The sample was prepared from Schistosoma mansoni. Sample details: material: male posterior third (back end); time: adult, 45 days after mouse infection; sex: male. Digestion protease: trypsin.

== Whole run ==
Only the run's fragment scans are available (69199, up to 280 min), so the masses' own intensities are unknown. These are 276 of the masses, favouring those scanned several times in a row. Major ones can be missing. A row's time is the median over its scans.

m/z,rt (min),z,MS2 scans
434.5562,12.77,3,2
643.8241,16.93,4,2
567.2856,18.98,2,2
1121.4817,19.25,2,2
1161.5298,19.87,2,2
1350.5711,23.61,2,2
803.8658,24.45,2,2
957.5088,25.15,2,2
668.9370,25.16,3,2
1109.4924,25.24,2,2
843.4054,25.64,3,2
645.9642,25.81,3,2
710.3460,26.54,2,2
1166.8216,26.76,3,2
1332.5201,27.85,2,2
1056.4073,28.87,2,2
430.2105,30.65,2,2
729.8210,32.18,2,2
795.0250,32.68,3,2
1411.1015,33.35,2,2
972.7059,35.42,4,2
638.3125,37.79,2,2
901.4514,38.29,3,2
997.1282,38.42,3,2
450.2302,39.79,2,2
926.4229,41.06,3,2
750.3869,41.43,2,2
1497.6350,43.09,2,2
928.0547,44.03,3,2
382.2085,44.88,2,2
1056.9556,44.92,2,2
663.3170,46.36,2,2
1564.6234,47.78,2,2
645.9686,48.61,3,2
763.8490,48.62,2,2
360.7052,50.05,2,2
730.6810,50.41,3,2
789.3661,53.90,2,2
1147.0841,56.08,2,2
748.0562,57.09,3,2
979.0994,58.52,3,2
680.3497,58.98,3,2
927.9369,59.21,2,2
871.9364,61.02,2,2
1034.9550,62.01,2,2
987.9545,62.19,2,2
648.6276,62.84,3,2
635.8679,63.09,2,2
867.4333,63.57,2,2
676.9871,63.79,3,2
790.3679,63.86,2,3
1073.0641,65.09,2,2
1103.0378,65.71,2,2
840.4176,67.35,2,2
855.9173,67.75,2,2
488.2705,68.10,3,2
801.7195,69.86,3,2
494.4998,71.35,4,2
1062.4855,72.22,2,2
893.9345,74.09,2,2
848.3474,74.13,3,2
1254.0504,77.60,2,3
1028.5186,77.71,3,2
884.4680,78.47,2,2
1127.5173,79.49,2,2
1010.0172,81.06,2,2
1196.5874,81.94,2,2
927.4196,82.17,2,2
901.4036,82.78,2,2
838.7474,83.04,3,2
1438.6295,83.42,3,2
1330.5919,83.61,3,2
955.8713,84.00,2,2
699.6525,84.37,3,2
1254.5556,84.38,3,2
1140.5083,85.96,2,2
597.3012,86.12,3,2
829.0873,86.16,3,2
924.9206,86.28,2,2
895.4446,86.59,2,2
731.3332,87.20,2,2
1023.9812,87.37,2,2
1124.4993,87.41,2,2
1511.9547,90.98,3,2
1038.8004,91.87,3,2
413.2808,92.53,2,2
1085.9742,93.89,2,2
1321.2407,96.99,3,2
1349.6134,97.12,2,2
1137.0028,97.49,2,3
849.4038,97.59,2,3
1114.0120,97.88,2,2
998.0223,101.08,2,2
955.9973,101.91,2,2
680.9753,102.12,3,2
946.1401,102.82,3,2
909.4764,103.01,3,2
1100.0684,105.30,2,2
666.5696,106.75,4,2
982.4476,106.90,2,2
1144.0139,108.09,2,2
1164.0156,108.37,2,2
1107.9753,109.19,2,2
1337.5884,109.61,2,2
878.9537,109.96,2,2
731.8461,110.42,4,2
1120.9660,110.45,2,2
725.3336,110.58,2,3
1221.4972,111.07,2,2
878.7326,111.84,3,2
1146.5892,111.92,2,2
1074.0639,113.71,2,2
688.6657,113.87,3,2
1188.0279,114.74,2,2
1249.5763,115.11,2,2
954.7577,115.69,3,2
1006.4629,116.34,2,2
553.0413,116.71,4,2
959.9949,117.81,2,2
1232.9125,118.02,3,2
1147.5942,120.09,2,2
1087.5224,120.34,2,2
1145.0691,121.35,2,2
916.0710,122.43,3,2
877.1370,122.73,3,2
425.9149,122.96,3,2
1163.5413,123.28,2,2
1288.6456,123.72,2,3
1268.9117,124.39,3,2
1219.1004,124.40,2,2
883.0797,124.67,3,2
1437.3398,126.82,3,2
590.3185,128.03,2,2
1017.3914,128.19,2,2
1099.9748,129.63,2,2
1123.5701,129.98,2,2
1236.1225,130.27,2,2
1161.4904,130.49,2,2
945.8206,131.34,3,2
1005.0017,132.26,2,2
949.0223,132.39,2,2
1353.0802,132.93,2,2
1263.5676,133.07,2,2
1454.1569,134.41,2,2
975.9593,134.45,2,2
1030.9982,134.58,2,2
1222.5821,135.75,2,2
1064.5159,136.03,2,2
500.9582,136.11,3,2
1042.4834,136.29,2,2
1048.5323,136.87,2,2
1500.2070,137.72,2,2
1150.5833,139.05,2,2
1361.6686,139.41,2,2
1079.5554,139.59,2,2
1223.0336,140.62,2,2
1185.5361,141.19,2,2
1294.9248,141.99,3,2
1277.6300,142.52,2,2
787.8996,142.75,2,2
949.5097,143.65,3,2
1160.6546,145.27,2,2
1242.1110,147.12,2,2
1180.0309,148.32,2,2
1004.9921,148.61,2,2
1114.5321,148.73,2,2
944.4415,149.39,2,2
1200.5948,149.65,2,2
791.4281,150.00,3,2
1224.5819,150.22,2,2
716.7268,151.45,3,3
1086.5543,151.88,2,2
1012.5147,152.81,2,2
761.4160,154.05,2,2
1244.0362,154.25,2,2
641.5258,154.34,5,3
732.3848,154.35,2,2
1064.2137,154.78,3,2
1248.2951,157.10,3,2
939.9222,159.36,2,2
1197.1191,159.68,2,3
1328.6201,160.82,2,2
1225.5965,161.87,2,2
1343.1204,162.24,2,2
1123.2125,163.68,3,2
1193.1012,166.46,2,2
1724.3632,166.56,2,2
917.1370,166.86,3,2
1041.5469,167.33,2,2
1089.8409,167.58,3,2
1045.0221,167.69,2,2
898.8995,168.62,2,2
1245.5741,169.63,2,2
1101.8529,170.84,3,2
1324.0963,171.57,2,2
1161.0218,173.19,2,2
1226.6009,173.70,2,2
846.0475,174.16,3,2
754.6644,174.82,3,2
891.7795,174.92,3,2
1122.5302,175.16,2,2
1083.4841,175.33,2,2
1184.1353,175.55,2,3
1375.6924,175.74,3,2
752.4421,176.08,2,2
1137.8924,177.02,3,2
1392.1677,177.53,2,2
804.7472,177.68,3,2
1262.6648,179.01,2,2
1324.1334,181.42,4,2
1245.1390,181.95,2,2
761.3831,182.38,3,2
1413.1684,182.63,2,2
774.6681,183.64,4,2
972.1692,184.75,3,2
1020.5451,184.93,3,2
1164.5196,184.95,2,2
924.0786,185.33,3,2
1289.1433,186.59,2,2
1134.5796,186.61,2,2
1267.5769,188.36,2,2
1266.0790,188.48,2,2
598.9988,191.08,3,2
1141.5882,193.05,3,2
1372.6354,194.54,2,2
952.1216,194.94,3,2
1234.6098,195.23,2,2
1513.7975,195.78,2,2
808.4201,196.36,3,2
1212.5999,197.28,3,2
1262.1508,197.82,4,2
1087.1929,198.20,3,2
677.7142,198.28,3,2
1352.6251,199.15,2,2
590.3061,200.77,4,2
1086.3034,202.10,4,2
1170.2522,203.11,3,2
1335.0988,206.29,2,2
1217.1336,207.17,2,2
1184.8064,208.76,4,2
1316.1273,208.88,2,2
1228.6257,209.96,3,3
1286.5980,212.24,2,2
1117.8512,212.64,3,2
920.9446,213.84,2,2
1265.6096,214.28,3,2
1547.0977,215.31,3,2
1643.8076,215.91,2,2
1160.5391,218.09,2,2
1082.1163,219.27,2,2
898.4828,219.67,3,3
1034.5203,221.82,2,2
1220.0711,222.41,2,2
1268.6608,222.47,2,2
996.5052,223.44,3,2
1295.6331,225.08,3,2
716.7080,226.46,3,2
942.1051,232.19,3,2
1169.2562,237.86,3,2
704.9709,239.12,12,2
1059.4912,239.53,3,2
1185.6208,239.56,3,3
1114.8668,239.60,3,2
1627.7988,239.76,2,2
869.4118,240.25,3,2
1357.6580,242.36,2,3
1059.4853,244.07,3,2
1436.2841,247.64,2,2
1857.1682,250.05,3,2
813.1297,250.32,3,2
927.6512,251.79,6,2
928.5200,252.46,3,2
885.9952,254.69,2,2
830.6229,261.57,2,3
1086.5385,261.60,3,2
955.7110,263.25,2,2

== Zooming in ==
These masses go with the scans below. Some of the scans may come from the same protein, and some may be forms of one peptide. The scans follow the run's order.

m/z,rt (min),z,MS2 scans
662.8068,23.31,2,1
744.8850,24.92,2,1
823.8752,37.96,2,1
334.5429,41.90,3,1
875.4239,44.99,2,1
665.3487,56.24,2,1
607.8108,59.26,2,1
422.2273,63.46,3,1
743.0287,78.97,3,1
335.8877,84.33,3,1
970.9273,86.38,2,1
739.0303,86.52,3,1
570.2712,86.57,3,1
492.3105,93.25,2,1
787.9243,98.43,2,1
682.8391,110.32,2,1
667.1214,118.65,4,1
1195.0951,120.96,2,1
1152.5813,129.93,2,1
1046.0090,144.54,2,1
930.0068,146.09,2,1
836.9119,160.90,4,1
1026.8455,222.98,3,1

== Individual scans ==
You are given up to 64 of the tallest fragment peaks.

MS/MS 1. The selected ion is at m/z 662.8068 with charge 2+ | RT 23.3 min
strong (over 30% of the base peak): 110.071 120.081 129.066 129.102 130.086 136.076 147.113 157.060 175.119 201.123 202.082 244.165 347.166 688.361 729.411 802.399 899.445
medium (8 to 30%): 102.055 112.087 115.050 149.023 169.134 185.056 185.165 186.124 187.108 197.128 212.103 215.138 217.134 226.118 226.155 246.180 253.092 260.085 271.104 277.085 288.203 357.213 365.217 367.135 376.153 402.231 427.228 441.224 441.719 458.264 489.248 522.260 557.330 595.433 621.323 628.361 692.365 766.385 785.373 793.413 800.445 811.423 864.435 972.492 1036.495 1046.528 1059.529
Labelled peaks: 147.113 y1+, 246.180 y2+, 522.260 y4+, 621.323 y5+, 692.365 y6+, 793.413 y7+, 864.435 y8+, 1036.495 y10+, 202.082 b2+, 129.102 y1-H2O+, 130.086 y1-NH3+, 357.213 y3-H2O+, 557.330 y5-CH4SO+, 628.361 y6-CH4SO+, 729.411 y7-CH4SO+, 800.445 y8-CH4SO+, 972.492 y10-CH4SO+, 1059.529 y11-CH4SO+, 185.056 b2-NH3+, 271.104 b3-H2O+, 260.085 internal SGD, 376.153 internal VM(+15.99)E, 102.055 immonium E
Possible peptides:
  NSSGDATAVM(+15.99)EVK	99%

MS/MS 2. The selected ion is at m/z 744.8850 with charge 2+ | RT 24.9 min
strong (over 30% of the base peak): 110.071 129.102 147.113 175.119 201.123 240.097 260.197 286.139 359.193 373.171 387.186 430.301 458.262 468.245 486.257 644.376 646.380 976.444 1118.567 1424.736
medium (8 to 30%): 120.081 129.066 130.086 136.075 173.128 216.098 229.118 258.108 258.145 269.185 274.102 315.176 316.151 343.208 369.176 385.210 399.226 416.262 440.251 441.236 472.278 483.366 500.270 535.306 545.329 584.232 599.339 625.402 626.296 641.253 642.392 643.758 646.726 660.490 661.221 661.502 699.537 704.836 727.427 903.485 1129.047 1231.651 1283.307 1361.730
Labelled peaks: 175.119 y1+, 646.380 y5+, 903.485 y7+, 1118.567 y9+, 1231.651 y10+, 258.108 b2+, 240.097 b2-H2O+
Possible peptides:
  EQISQQEETIKR	90%

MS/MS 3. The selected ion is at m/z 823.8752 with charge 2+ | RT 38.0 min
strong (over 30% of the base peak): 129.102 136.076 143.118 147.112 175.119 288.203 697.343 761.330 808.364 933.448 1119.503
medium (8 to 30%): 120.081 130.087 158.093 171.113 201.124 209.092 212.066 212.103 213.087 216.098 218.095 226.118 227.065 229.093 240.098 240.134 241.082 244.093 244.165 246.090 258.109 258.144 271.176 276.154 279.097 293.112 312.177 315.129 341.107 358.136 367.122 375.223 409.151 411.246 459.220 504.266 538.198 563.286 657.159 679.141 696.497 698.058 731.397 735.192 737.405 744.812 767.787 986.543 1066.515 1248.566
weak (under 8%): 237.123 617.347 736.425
Labelled peaks: 147.112 y1+, 276.154 y2+, 375.223 y3+, 504.266 y4+, 617.347 y5+, 731.397 y6+, 933.448 y8+, 1119.503 y10+, 1248.566 y11+, 171.113 b2+, 129.102 y1-H2O+, 130.087 y1-NH3+, 258.144 y2-H2O+, 143.118 a2+, 358.136 internal NNE
Possible peptides:
  AVNNEGESDNLEVEK	99%

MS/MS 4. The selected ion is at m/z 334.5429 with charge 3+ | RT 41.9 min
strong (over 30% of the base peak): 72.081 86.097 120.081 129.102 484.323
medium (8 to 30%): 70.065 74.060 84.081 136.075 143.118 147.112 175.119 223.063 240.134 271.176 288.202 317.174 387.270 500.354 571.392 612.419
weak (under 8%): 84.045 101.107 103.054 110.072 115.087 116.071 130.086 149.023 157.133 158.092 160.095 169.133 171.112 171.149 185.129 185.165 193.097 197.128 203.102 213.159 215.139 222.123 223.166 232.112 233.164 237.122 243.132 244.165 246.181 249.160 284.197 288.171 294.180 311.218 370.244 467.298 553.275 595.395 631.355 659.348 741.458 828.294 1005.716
Labelled peaks: 175.119 y1+, 288.202 y2+, 387.270 y3+, 484.323 y4+, 612.419 y5+, 741.458 y6+, 158.092 y1-NH3+, 271.176 y2-NH3+, 370.244 y3-NH3+, 467.298 y4-NH3+, 595.395 y5-NH3+, 233.164 a2+, 169.133 internal PV-CO, 185.165 internal VI-CO, 197.128 internal PV, 213.159 internal VI, 215.139 internal LE-CO, 243.132 internal LE, 70.065 immonium P, 72.081 immonium V, 84.045 immonium E-H2O, 84.081 immonium K-NH3, 86.097 immonium L/I, 101.107 immonium K, 120.081 immonium F
Possible peptides:
  FLEKPVIR	99%

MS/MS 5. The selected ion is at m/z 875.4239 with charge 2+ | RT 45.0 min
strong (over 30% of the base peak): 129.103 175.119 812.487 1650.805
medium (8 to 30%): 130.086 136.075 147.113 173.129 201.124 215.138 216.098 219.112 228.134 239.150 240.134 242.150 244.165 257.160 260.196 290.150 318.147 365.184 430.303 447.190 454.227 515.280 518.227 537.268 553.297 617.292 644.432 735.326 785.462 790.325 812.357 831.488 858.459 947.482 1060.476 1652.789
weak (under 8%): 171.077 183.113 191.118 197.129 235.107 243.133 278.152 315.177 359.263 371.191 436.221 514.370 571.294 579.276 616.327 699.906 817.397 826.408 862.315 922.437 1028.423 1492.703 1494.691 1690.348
Labelled peaks: 147.113 y1+, 278.152 y2+, 365.184 y3+, 436.221 y4+, 537.268 y5+, 1492.703 y14+, 257.160 b2+, 129.103 y1-H2O+, 130.086 y1-NH3+, 239.150 b2-H2O+, 240.134 b2-NH3+
Possible peptides:
  KQLEEAENAAQTASMK as its M+1 isotope	50%
  KQLEEAEN(+0.98)AAQTASMK	25%
  KQLEEAENAAQ(+0.98)TASMK	15%
The 1 Da shift has two readings: isotope or deamidation.

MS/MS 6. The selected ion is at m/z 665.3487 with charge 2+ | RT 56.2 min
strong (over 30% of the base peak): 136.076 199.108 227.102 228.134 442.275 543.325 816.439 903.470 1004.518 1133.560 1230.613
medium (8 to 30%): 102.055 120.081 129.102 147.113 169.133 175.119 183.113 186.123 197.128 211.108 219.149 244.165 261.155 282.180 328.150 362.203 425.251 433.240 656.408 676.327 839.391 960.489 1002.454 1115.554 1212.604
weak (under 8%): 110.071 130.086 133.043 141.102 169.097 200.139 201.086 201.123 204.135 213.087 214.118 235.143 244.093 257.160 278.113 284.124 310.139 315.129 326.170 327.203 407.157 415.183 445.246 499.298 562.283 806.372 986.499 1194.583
Labelled peaks: 175.119 y1+, 442.275 y4+, 543.325 y5+, 656.408 y6+, 816.439 y7+, 903.470 y8+, 1004.518 y9+, 1133.560 y10+, 1230.613 y11+, 197.128 b2+, 326.170 b3+, 257.160 y2-NH3+, 425.251 y4-NH3+, 986.499 y9-H2O+, 1115.554 y10-H2O+, 1212.604 y11-H2O+, 169.133 a2+, 141.102 internal PA-CO, 169.097 internal PA, 199.108 internal TP, 227.102 internal PE, 310.139 internal PET-H2O, 328.150 internal PET, 415.183 internal PETS, 102.055 immonium E, 133.043 immonium C(cam)
Possible peptides:
  VPETSC(+57.02)ITPAVR	90%

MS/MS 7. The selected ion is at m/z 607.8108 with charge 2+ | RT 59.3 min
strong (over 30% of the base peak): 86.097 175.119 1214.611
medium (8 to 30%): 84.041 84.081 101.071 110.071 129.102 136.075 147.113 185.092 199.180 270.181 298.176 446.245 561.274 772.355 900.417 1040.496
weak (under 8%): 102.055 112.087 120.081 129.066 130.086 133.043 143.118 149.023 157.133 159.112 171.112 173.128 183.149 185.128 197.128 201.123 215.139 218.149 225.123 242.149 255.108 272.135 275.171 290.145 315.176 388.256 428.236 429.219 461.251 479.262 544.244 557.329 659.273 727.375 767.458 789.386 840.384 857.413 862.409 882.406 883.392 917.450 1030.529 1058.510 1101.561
Labelled peaks: 175.119 y1+, 290.145 y2+, 446.245 y3+, 561.274 y4+, 789.386 y6+, 917.450 y7+, 1030.529 y8+, 1101.561 y9+, 185.092 b2+, 298.176 b3+, 1040.496 b9+, 272.135 y2-H2O+, 428.236 y3-H2O+, 429.219 y3-NH3+, 544.244 y4-NH3+, 659.273 y5-NH3+, 772.355 y6-NH3+, 900.417 y7-NH3+, 270.181 a3+, 1214.611 prec+, 157.133 internal AI-CO, 185.128 internal AI, 242.149 internal IQ, 86.097 immonium L/I, 101.071 immonium Q, 112.087 immonium R-NH3
Possible peptides:
  (+42.01)-AAIQLDDRDR	99%

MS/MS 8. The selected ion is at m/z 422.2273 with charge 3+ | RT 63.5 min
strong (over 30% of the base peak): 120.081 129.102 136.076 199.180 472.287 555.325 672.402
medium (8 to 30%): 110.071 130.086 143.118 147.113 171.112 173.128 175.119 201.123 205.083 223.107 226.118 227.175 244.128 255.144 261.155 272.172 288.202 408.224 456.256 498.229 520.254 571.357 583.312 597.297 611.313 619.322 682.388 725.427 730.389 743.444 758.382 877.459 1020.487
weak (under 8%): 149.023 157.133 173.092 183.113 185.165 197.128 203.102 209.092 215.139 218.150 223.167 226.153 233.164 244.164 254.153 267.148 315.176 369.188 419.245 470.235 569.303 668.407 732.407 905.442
Labelled peaks: 147.113 y1+, 261.155 y2+, 408.224 y3+, 197.128 b2+, 597.297 b5+, 129.102 y1-H2O+, 130.086 y1-NH3+, 244.128 y2-NH3+, 226.118 b4-NH3++, 569.303 a5+, 369.188 internal PRD, 498.229 internal PRDE, 611.313 internal PRDEL, 758.382 internal PRDELF, 120.081 immonium F
Possible peptides:
  VPRDELFFNK	99%

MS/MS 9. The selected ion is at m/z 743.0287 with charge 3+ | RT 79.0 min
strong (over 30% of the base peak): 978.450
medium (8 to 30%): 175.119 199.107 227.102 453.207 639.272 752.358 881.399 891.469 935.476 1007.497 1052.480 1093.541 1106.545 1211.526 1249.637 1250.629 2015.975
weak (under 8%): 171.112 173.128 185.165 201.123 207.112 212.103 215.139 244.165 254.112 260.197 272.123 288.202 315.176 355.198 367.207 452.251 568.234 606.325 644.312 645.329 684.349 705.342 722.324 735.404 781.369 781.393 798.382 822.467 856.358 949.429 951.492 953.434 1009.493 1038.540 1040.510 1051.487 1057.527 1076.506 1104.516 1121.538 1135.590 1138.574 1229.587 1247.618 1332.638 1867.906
Labelled peaks: 175.119 y1+, 453.207 y3+, 568.234 y4+, 639.272 y5+, 752.358 y6+, 881.399 y7+, 978.450 y8+, 1106.545 y9+, 1332.638 y11+, 2015.975 y17+, 212.103 b2+, 644.312 b5+, 798.382 b7+, 1121.538 b10+, 1249.637 b11+, 781.369 b7-NH3+, 1104.516 b10-NH3+, 1093.541 a10+, 199.107 internal PE-CO, 227.102 internal PE, 355.198 internal PEK, 452.251 internal PPEK, 606.325 internal PGPPEK, 684.349 internal PFERPG
Possible peptides:
  NPFERPGPPEKPEIADYDR	99%

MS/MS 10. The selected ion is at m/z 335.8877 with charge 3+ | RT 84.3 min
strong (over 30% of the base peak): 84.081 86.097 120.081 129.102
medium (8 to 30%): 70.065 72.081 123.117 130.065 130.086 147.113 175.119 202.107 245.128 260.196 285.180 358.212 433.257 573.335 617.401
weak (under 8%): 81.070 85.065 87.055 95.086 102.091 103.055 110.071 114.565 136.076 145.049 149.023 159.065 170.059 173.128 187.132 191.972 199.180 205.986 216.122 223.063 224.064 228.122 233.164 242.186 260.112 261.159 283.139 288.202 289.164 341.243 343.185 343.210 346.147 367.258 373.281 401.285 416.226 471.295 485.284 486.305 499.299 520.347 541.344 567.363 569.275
Labelled peaks: 147.113 y1+, 260.196 y2+, 373.281 y3+, 520.347 y4+, 617.401 y5+, 261.159 b2+, 486.305 b4+, 129.102 y1-H2O+, 130.086 y1-NH3+, 242.186 y2-H2O+, 233.164 a2+, 358.212 internal PFI, 471.295 internal PFII, 70.065 immonium P, 84.081 immonium K-NH3, 86.097 immonium L/I, 120.081 immonium F
Possible peptides:
  FLKPFIIK	99%

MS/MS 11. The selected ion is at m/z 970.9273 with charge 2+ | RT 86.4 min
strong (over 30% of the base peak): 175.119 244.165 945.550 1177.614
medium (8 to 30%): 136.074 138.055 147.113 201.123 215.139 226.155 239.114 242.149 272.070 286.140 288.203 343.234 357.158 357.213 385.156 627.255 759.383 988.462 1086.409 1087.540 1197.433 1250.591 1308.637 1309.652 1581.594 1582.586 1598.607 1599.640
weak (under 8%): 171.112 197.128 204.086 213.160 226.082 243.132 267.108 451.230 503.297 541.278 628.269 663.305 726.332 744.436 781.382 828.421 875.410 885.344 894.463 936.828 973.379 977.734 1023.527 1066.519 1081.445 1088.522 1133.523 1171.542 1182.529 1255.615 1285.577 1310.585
Labelled peaks: 147.113 y1+, 244.165 y2+, 343.234 y3+, 272.070 b2+, 385.156 b3+, 627.255 b5+, 1598.607 b13+, 226.155 y2-H2O+, 1581.594 b13-NH3+, 357.158 a3+, 1582.586 b13-NH3+ M+1
Possible peptides:
  C(+57.02)Q(-17.03)LQNSEEHTC(+57.02)LDVPK	40%

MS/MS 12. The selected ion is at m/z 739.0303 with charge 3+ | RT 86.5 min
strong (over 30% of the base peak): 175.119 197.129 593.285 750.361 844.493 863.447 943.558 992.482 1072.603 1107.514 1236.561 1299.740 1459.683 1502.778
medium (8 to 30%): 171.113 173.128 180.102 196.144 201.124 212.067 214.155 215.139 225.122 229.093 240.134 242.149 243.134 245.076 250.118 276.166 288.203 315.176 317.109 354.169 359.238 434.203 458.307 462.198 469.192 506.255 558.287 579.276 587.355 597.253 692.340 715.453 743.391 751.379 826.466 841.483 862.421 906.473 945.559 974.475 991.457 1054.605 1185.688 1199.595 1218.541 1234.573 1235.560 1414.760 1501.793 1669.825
Compared with scan 3, the neutral mass is about 568.33 Da heavier. The peaks in common include that scan's b2+. Shifted by that mass: scan 3's y1+ to 715.453 (y6+ here), y2+ to 844.493 (y7+ here), y3+ to 943.558 (y8+ here), y4+ to 1072.603 (y9+ here), y5+ to 1185.688 (y10+ here).
Labelled peaks: 175.119 y1+, 359.238 y3+, 458.307 y4+, 587.355 y5+, 715.453 y6+, 844.493 y7+, 943.558 y8+, 1072.603 y9+, 1185.688 y10+, 1299.740 y11+, 1414.760 y12+, 1501.793 y13+, 171.113 b2+, 826.466 y7-H2O+, 1054.605 y9-H2O+, 1669.825 y15-H2O+, 317.109 internal SDN
Possible peptides:
  AVNNEGESDNLEVEKEVLAR	99%

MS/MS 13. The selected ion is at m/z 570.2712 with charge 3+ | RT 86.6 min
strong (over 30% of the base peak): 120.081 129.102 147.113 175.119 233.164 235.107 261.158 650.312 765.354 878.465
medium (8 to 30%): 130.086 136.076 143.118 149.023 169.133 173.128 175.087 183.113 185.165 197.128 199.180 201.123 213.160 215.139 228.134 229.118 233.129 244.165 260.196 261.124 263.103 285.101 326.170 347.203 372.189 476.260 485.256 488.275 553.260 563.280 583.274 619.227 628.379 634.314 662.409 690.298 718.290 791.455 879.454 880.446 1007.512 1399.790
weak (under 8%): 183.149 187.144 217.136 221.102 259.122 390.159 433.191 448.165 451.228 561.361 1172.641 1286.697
Labelled peaks: 147.113 y1+, 261.158 y2+, 553.260 y4+, 650.312 y5+, 285.101 b2+, 448.165 b3+, 619.227 b5+, 718.290 b6+, 129.102 y1-H2O+, 130.086 y1-NH3+, 372.189 y3-H2O+, 221.102 b2-CH4SO+, 690.298 a6+, 136.076 immonium Y
Possible peptides:
  M(+15.99)HYNGVLDLPYENK	99%

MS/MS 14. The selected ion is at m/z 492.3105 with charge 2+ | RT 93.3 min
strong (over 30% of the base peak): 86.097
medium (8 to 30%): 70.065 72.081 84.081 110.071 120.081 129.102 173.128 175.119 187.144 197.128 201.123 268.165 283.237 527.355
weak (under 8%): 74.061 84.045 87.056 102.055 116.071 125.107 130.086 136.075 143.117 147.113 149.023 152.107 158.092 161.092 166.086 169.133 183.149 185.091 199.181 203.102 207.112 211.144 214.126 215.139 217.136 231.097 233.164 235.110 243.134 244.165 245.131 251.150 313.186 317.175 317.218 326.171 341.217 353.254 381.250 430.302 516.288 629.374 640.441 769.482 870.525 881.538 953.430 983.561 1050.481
Labelled peaks: 147.113 y1+, 317.218 y3+, 430.302 y4+, 527.355 y5+, 640.441 y6+, 769.482 y7+, 870.525 y8+, 215.139 b2+, 129.102 y1-H2O+, 130.086 y1-NH3+, 197.128 b2-H2O+, 326.171 b3-H2O+, 187.144 a2+, 183.149 internal LP-CO, 203.102 internal TE-CO, 211.144 internal LP, 231.097 internal TE, 243.134 internal EL, 268.165 internal PLG, 381.250 internal LPLG, 70.065 immonium P, 74.061 immonium T, 84.045 immonium E-H2O, 84.081 immonium K-NH3, 86.097 immonium L/I, 102.055 immonium E
Possible peptides:
  LTELPLGIK	99%

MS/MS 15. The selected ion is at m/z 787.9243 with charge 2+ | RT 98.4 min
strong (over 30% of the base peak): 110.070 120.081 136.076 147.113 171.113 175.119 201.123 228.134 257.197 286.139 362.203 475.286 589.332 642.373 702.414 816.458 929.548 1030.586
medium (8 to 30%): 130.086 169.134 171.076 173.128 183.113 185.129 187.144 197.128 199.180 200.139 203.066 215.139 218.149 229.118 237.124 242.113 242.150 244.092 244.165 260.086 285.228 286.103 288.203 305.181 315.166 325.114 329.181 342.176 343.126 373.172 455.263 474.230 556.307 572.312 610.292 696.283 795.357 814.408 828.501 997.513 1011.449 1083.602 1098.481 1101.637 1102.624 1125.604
Labelled peaks: 147.113 y1+, 218.149 y2+, 305.181 y3+, 362.203 y4+, 475.286 y5+, 589.332 y6+, 702.414 y7+, 816.458 y8+, 929.548 y9+, 1030.586 y10+, 1101.637 y11+, 171.113 b2+, 286.139 b3+, 373.172 b4+, 130.086 y1-NH3+, 200.139 y2-H2O+, 201.123 y2-NH3+, 1083.602 y11-H2O+, 187.144 internal TI-CO, 197.128 internal TI-H2O, 203.066 internal DS, 215.139 internal TI, 228.134 internal IN, 260.086 internal GDS, 329.181 internal TIN, 342.176 internal NLN, 455.263 internal INLN
Possible peptides:
  LGDSTATINLNIGSAK	99%

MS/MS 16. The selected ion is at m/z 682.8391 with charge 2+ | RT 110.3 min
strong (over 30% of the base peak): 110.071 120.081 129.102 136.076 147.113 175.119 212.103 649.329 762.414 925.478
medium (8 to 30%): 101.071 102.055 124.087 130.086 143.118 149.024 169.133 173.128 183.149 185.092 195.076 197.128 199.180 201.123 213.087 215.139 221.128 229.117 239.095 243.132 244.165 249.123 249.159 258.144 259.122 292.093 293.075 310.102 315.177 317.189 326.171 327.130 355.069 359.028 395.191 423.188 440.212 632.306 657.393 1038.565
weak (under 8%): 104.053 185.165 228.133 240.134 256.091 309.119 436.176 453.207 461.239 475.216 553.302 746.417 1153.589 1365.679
Labelled peaks: 175.119 y1+, 453.207 y3+, 649.329 y5+, 762.414 y6+, 925.478 y7+, 1038.565 y8+, 1153.589 y9+, 212.103 b2+, 327.130 b3+, 440.212 b4+, 632.306 y5-NH3+, 195.076 b2-NH3+, 309.119 b3-H2O+, 310.102 b3-NH3+, 423.188 b4-NH3+, 326.171 internal PDL, 475.216 internal PVYD, 136.076 immonium Y
Possible peptides:
  NPDLYIPVYDR	90%

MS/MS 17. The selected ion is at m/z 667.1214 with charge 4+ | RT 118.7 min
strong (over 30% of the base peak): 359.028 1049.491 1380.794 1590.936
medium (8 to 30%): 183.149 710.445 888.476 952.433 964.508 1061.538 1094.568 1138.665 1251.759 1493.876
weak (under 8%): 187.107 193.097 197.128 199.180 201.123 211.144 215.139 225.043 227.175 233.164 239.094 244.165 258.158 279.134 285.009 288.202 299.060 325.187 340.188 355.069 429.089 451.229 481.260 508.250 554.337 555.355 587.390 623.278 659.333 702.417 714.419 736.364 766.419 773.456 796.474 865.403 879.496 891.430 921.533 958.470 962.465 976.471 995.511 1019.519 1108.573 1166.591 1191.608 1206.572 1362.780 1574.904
Labelled peaks: 554.337 y5+, 710.445 y6+, 1138.665 y10+, 1251.759 y11+, 1380.794 y12+, 1493.876 y13+, 1590.936 y14+, 976.471 b9+, 921.533 y8-NH3+, 1362.780 y12-H2O+, 958.470 b9-H2O+, 183.149 internal PL-CO, 187.107 internal SV, 197.128 internal VP, 201.123 internal TV, 211.144 internal PL, 215.139 internal LT, 340.188 internal PLE
Possible peptides:
  LKNEFGEASVPLELTVLDRPGKPR	90%

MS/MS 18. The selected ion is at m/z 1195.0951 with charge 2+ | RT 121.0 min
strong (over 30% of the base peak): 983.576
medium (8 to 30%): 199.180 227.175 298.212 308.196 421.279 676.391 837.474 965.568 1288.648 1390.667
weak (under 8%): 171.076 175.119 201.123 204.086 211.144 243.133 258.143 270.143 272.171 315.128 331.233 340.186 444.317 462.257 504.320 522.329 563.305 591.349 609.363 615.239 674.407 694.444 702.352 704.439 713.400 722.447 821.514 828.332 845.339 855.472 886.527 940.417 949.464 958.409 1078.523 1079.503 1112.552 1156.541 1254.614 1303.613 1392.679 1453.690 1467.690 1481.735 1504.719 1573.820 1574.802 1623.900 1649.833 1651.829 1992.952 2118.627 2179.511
Labelled peaks: 331.233 y3+, 444.317 y4+, 674.407 y6+, 949.464 y8+, 1288.648 y11+, 1504.719 y13+, 227.175 b2+, 298.212 b3+, 201.123 y2-NH3+, 199.180 a2+
Possible peptides:
  IIAVSSQGESEPLEC(+57.02)DTEIIAK	90%

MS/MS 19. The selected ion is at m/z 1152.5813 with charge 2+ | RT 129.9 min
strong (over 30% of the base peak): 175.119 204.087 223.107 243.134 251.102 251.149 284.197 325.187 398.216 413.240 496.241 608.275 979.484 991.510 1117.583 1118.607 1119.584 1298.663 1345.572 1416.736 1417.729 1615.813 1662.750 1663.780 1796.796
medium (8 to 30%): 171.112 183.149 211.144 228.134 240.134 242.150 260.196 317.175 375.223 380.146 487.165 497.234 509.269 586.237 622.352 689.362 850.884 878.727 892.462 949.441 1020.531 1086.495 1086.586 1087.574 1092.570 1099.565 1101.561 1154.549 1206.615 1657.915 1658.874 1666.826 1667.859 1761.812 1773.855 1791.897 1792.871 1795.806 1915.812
Labelled peaks: 509.269 y4+, 622.352 y5+, 1020.531 y9+, 1117.583 y10+, 1663.780 y14+, 171.112 b2+, 284.197 b3+, 413.240 b4+, 1099.565 y10-H2O+, 1773.855 y15-H2O+
Possible peptides:
  GLLEVQEC(+57.02)EKPPSVDLTNFK as its M+1 isotope	90%

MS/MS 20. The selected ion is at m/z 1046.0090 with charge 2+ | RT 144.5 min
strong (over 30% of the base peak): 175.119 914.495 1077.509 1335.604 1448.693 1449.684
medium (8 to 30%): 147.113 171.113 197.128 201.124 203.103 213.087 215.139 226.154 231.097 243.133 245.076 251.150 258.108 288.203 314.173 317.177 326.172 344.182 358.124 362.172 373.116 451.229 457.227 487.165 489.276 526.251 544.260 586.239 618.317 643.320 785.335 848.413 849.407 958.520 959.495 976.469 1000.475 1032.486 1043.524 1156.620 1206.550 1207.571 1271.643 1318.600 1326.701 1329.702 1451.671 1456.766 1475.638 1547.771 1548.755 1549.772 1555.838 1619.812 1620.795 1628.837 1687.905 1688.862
Labelled peaks: 175.119 y1+, 288.203 y2+, 489.276 y4+, 618.317 y5+, 848.413 y7+, 976.469 y8+, 1077.509 y9+, 1206.550 y10+, 1335.604 y11+, 1448.693 y12+, 1547.771 y13+, 231.097 b2+, 344.182 b3+, 544.260 b5+, 643.320 b6+, 1318.600 y11-NH3+, 213.087 b2-H2O+, 326.172 b3-H2O+, 526.251 b5-H2O+, 203.103 a2+, 314.173 internal LEA
Possible peptides:
  TELEAVLEETQTEESNLR	99%

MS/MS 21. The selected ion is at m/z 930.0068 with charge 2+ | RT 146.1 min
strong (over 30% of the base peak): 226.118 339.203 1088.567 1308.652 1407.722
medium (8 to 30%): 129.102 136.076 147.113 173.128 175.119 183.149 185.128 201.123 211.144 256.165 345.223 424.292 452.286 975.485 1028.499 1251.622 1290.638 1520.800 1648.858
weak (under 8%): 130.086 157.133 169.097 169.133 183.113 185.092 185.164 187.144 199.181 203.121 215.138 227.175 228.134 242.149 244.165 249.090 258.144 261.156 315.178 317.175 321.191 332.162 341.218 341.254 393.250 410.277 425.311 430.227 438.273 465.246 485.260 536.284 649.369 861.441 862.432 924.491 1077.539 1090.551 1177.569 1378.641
Labelled peaks: 175.119 y1+, 345.223 y3+, 861.441 y8+, 975.485 y9+, 1088.567 y10+, 1251.622 y11+, 1308.652 y12+, 1407.722 y13+, 1520.800 y14+, 1648.858 y15+, 211.144 b2+, 339.203 b3+, 452.286 b4+, 1290.638 y12-H2O+, 321.191 b3-H2O+, 183.149 a2+, 424.292 a4+, 226.118 internal PQ, 228.134 internal LN, 242.149 internal QI, 341.218 internal QIV, 438.273 internal PQIV, 136.076 immonium Y
Possible peptides:
  LPQIVGYLNSQTAELGR	99%

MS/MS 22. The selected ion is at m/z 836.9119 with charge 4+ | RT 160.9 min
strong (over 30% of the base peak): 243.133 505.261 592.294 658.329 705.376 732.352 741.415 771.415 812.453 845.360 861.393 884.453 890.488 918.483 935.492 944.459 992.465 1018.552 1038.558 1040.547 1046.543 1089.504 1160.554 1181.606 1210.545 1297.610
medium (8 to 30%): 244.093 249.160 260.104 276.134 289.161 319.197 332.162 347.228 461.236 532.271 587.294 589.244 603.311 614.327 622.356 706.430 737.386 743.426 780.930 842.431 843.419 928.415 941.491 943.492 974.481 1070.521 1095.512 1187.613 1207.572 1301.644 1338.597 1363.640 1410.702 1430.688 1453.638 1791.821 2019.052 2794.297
Labelled peaks: no ion series assigned
Possible peptides: no peptide assigned
Part of the spectrum fits: AESSDVANAVLDGADC(+57.02)VMLSGETAK/3 at m/z 837.38, with 319.197 y3+, 505.261 y5+, 589.244 b6+, 592.294 y6+, 705.376 y7+, 845.360 b9+, 935.492 y9+, 1095.512 y10+, 1210.545 y11+, 1338.597 y13+, 1453.638 y14+

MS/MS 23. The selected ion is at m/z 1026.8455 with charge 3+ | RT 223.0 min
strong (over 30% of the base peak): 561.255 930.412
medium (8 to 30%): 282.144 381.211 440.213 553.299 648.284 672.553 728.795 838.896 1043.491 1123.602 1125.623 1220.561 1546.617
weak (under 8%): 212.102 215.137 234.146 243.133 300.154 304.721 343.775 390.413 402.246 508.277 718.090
Labelled peaks: no ion series assigned
Possible peptides: no peptide assigned

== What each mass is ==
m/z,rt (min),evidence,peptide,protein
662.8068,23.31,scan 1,NSSGDATAVM(+15.99)EVK,non-specific serine/threonine protein kinase (A0A5K4ELN3)
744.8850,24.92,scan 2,EQISQQEETIKR,Paramyosin (A0A3Q0KEE5)
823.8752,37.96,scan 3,AVNNEGESDNLEVEK,non-specific serine/threonine protein kinase (A0A5K4ELN3)
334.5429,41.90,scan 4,FLEKPVIR,non-specific serine/threonine protein kinase (A0A5K4ELN3)
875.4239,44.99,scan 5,KQLEEAENAAQTASMK as its M+1 isotope (uncertain),Paramyosin (A0A3Q0KEE5)
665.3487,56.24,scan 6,VPETSC(+57.02)ITPAVR,Conserved plasma membrane protein (A0A5K4F9X3)
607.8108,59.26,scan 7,(+42.01)-AAIQLDDRDR,Paramyosin (A0A3Q0KEE5)
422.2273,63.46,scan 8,VPRDELFFNK,Conserved plasma membrane protein (A0A5K4F9X3)
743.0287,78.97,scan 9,NPFERPGPPEKPEIADYDR,non-specific serine/threonine protein kinase (A0A5K4ELN3)
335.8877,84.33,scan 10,FLKPFIIK,non-specific serine/threonine protein kinase (A0A5K4ELN3)
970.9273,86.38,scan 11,C(+57.02)Q(-17.03)LQNSEEHTC(+57.02)LDVPK (only a guess),"non-specific serine/threonine protein kinase (A0A5K4ELN3), if the peptide is right"
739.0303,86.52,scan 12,AVNNEGESDNLEVEKEVLAR,non-specific serine/threonine protein kinase (A0A5K4ELN3)
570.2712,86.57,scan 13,M(+15.99)HYNGVLDLPYENK,Conserved plasma membrane protein (A0A5K4F9X3)
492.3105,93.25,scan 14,LTELPLGIK,non-specific serine/threonine protein kinase (A0A5K4ELN3)
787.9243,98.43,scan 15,LGDSTATINLNIGSAK,non-specific serine/threonine protein kinase (A0A5K4ELN3)
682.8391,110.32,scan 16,NPDLYIPVYDR,Conserved plasma membrane protein (A0A5K4F9X3)
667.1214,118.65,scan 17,LKNEFGEASVPLELTVLDRPGKPR,non-specific serine/threonine protein kinase (A0A5K4ELN3)
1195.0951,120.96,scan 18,IIAVSSQGESEPLEC(+57.02)DTEIIAK,non-specific serine/threonine protein kinase (A0A5K4ELN3)
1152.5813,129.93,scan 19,GLLEVQEC(+57.02)EKPPSVDLTNFK as its M+1 isotope,non-specific serine/threonine protein kinase (A0A5K4ELN3)
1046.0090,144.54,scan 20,TELEAVLEETQTEESNLR,Paramyosin (A0A3Q0KEE5)
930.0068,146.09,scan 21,LPQIVGYLNSQTAELGR,non-specific serine/threonine protein kinase (A0A5K4ELN3)
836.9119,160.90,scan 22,not assigned,-
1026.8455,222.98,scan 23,not assigned,-

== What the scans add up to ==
- Scans 1, 3, 4, 9, 10, 12, 14, 15, 17, 18, 19 and 21: 12 peptides of non-specific serine/threonine protein kinase (A0A5K4ELN3). These scans cover residues 87-102, 111-118, 295-307, 411-427, 953-972, 1040-1063, 1133-1152, 1253-1260, 1424-1464 and 1556-1564 of its 6393 residues. Scan 11 may belong here too.
- Scans 2, 5, 7 and 20: 4 peptides of Paramyosin (A0A3Q0KEE5). These scans cover residues 2-11, 74-85, 373-390 and 803-818 of its 932 residues.
- Scans 6, 8, 13 and 16: 4 peptides of Conserved plasma membrane protein (A0A5K4F9X3). These scans cover residues 67-87 and 94-119 of its 127 residues.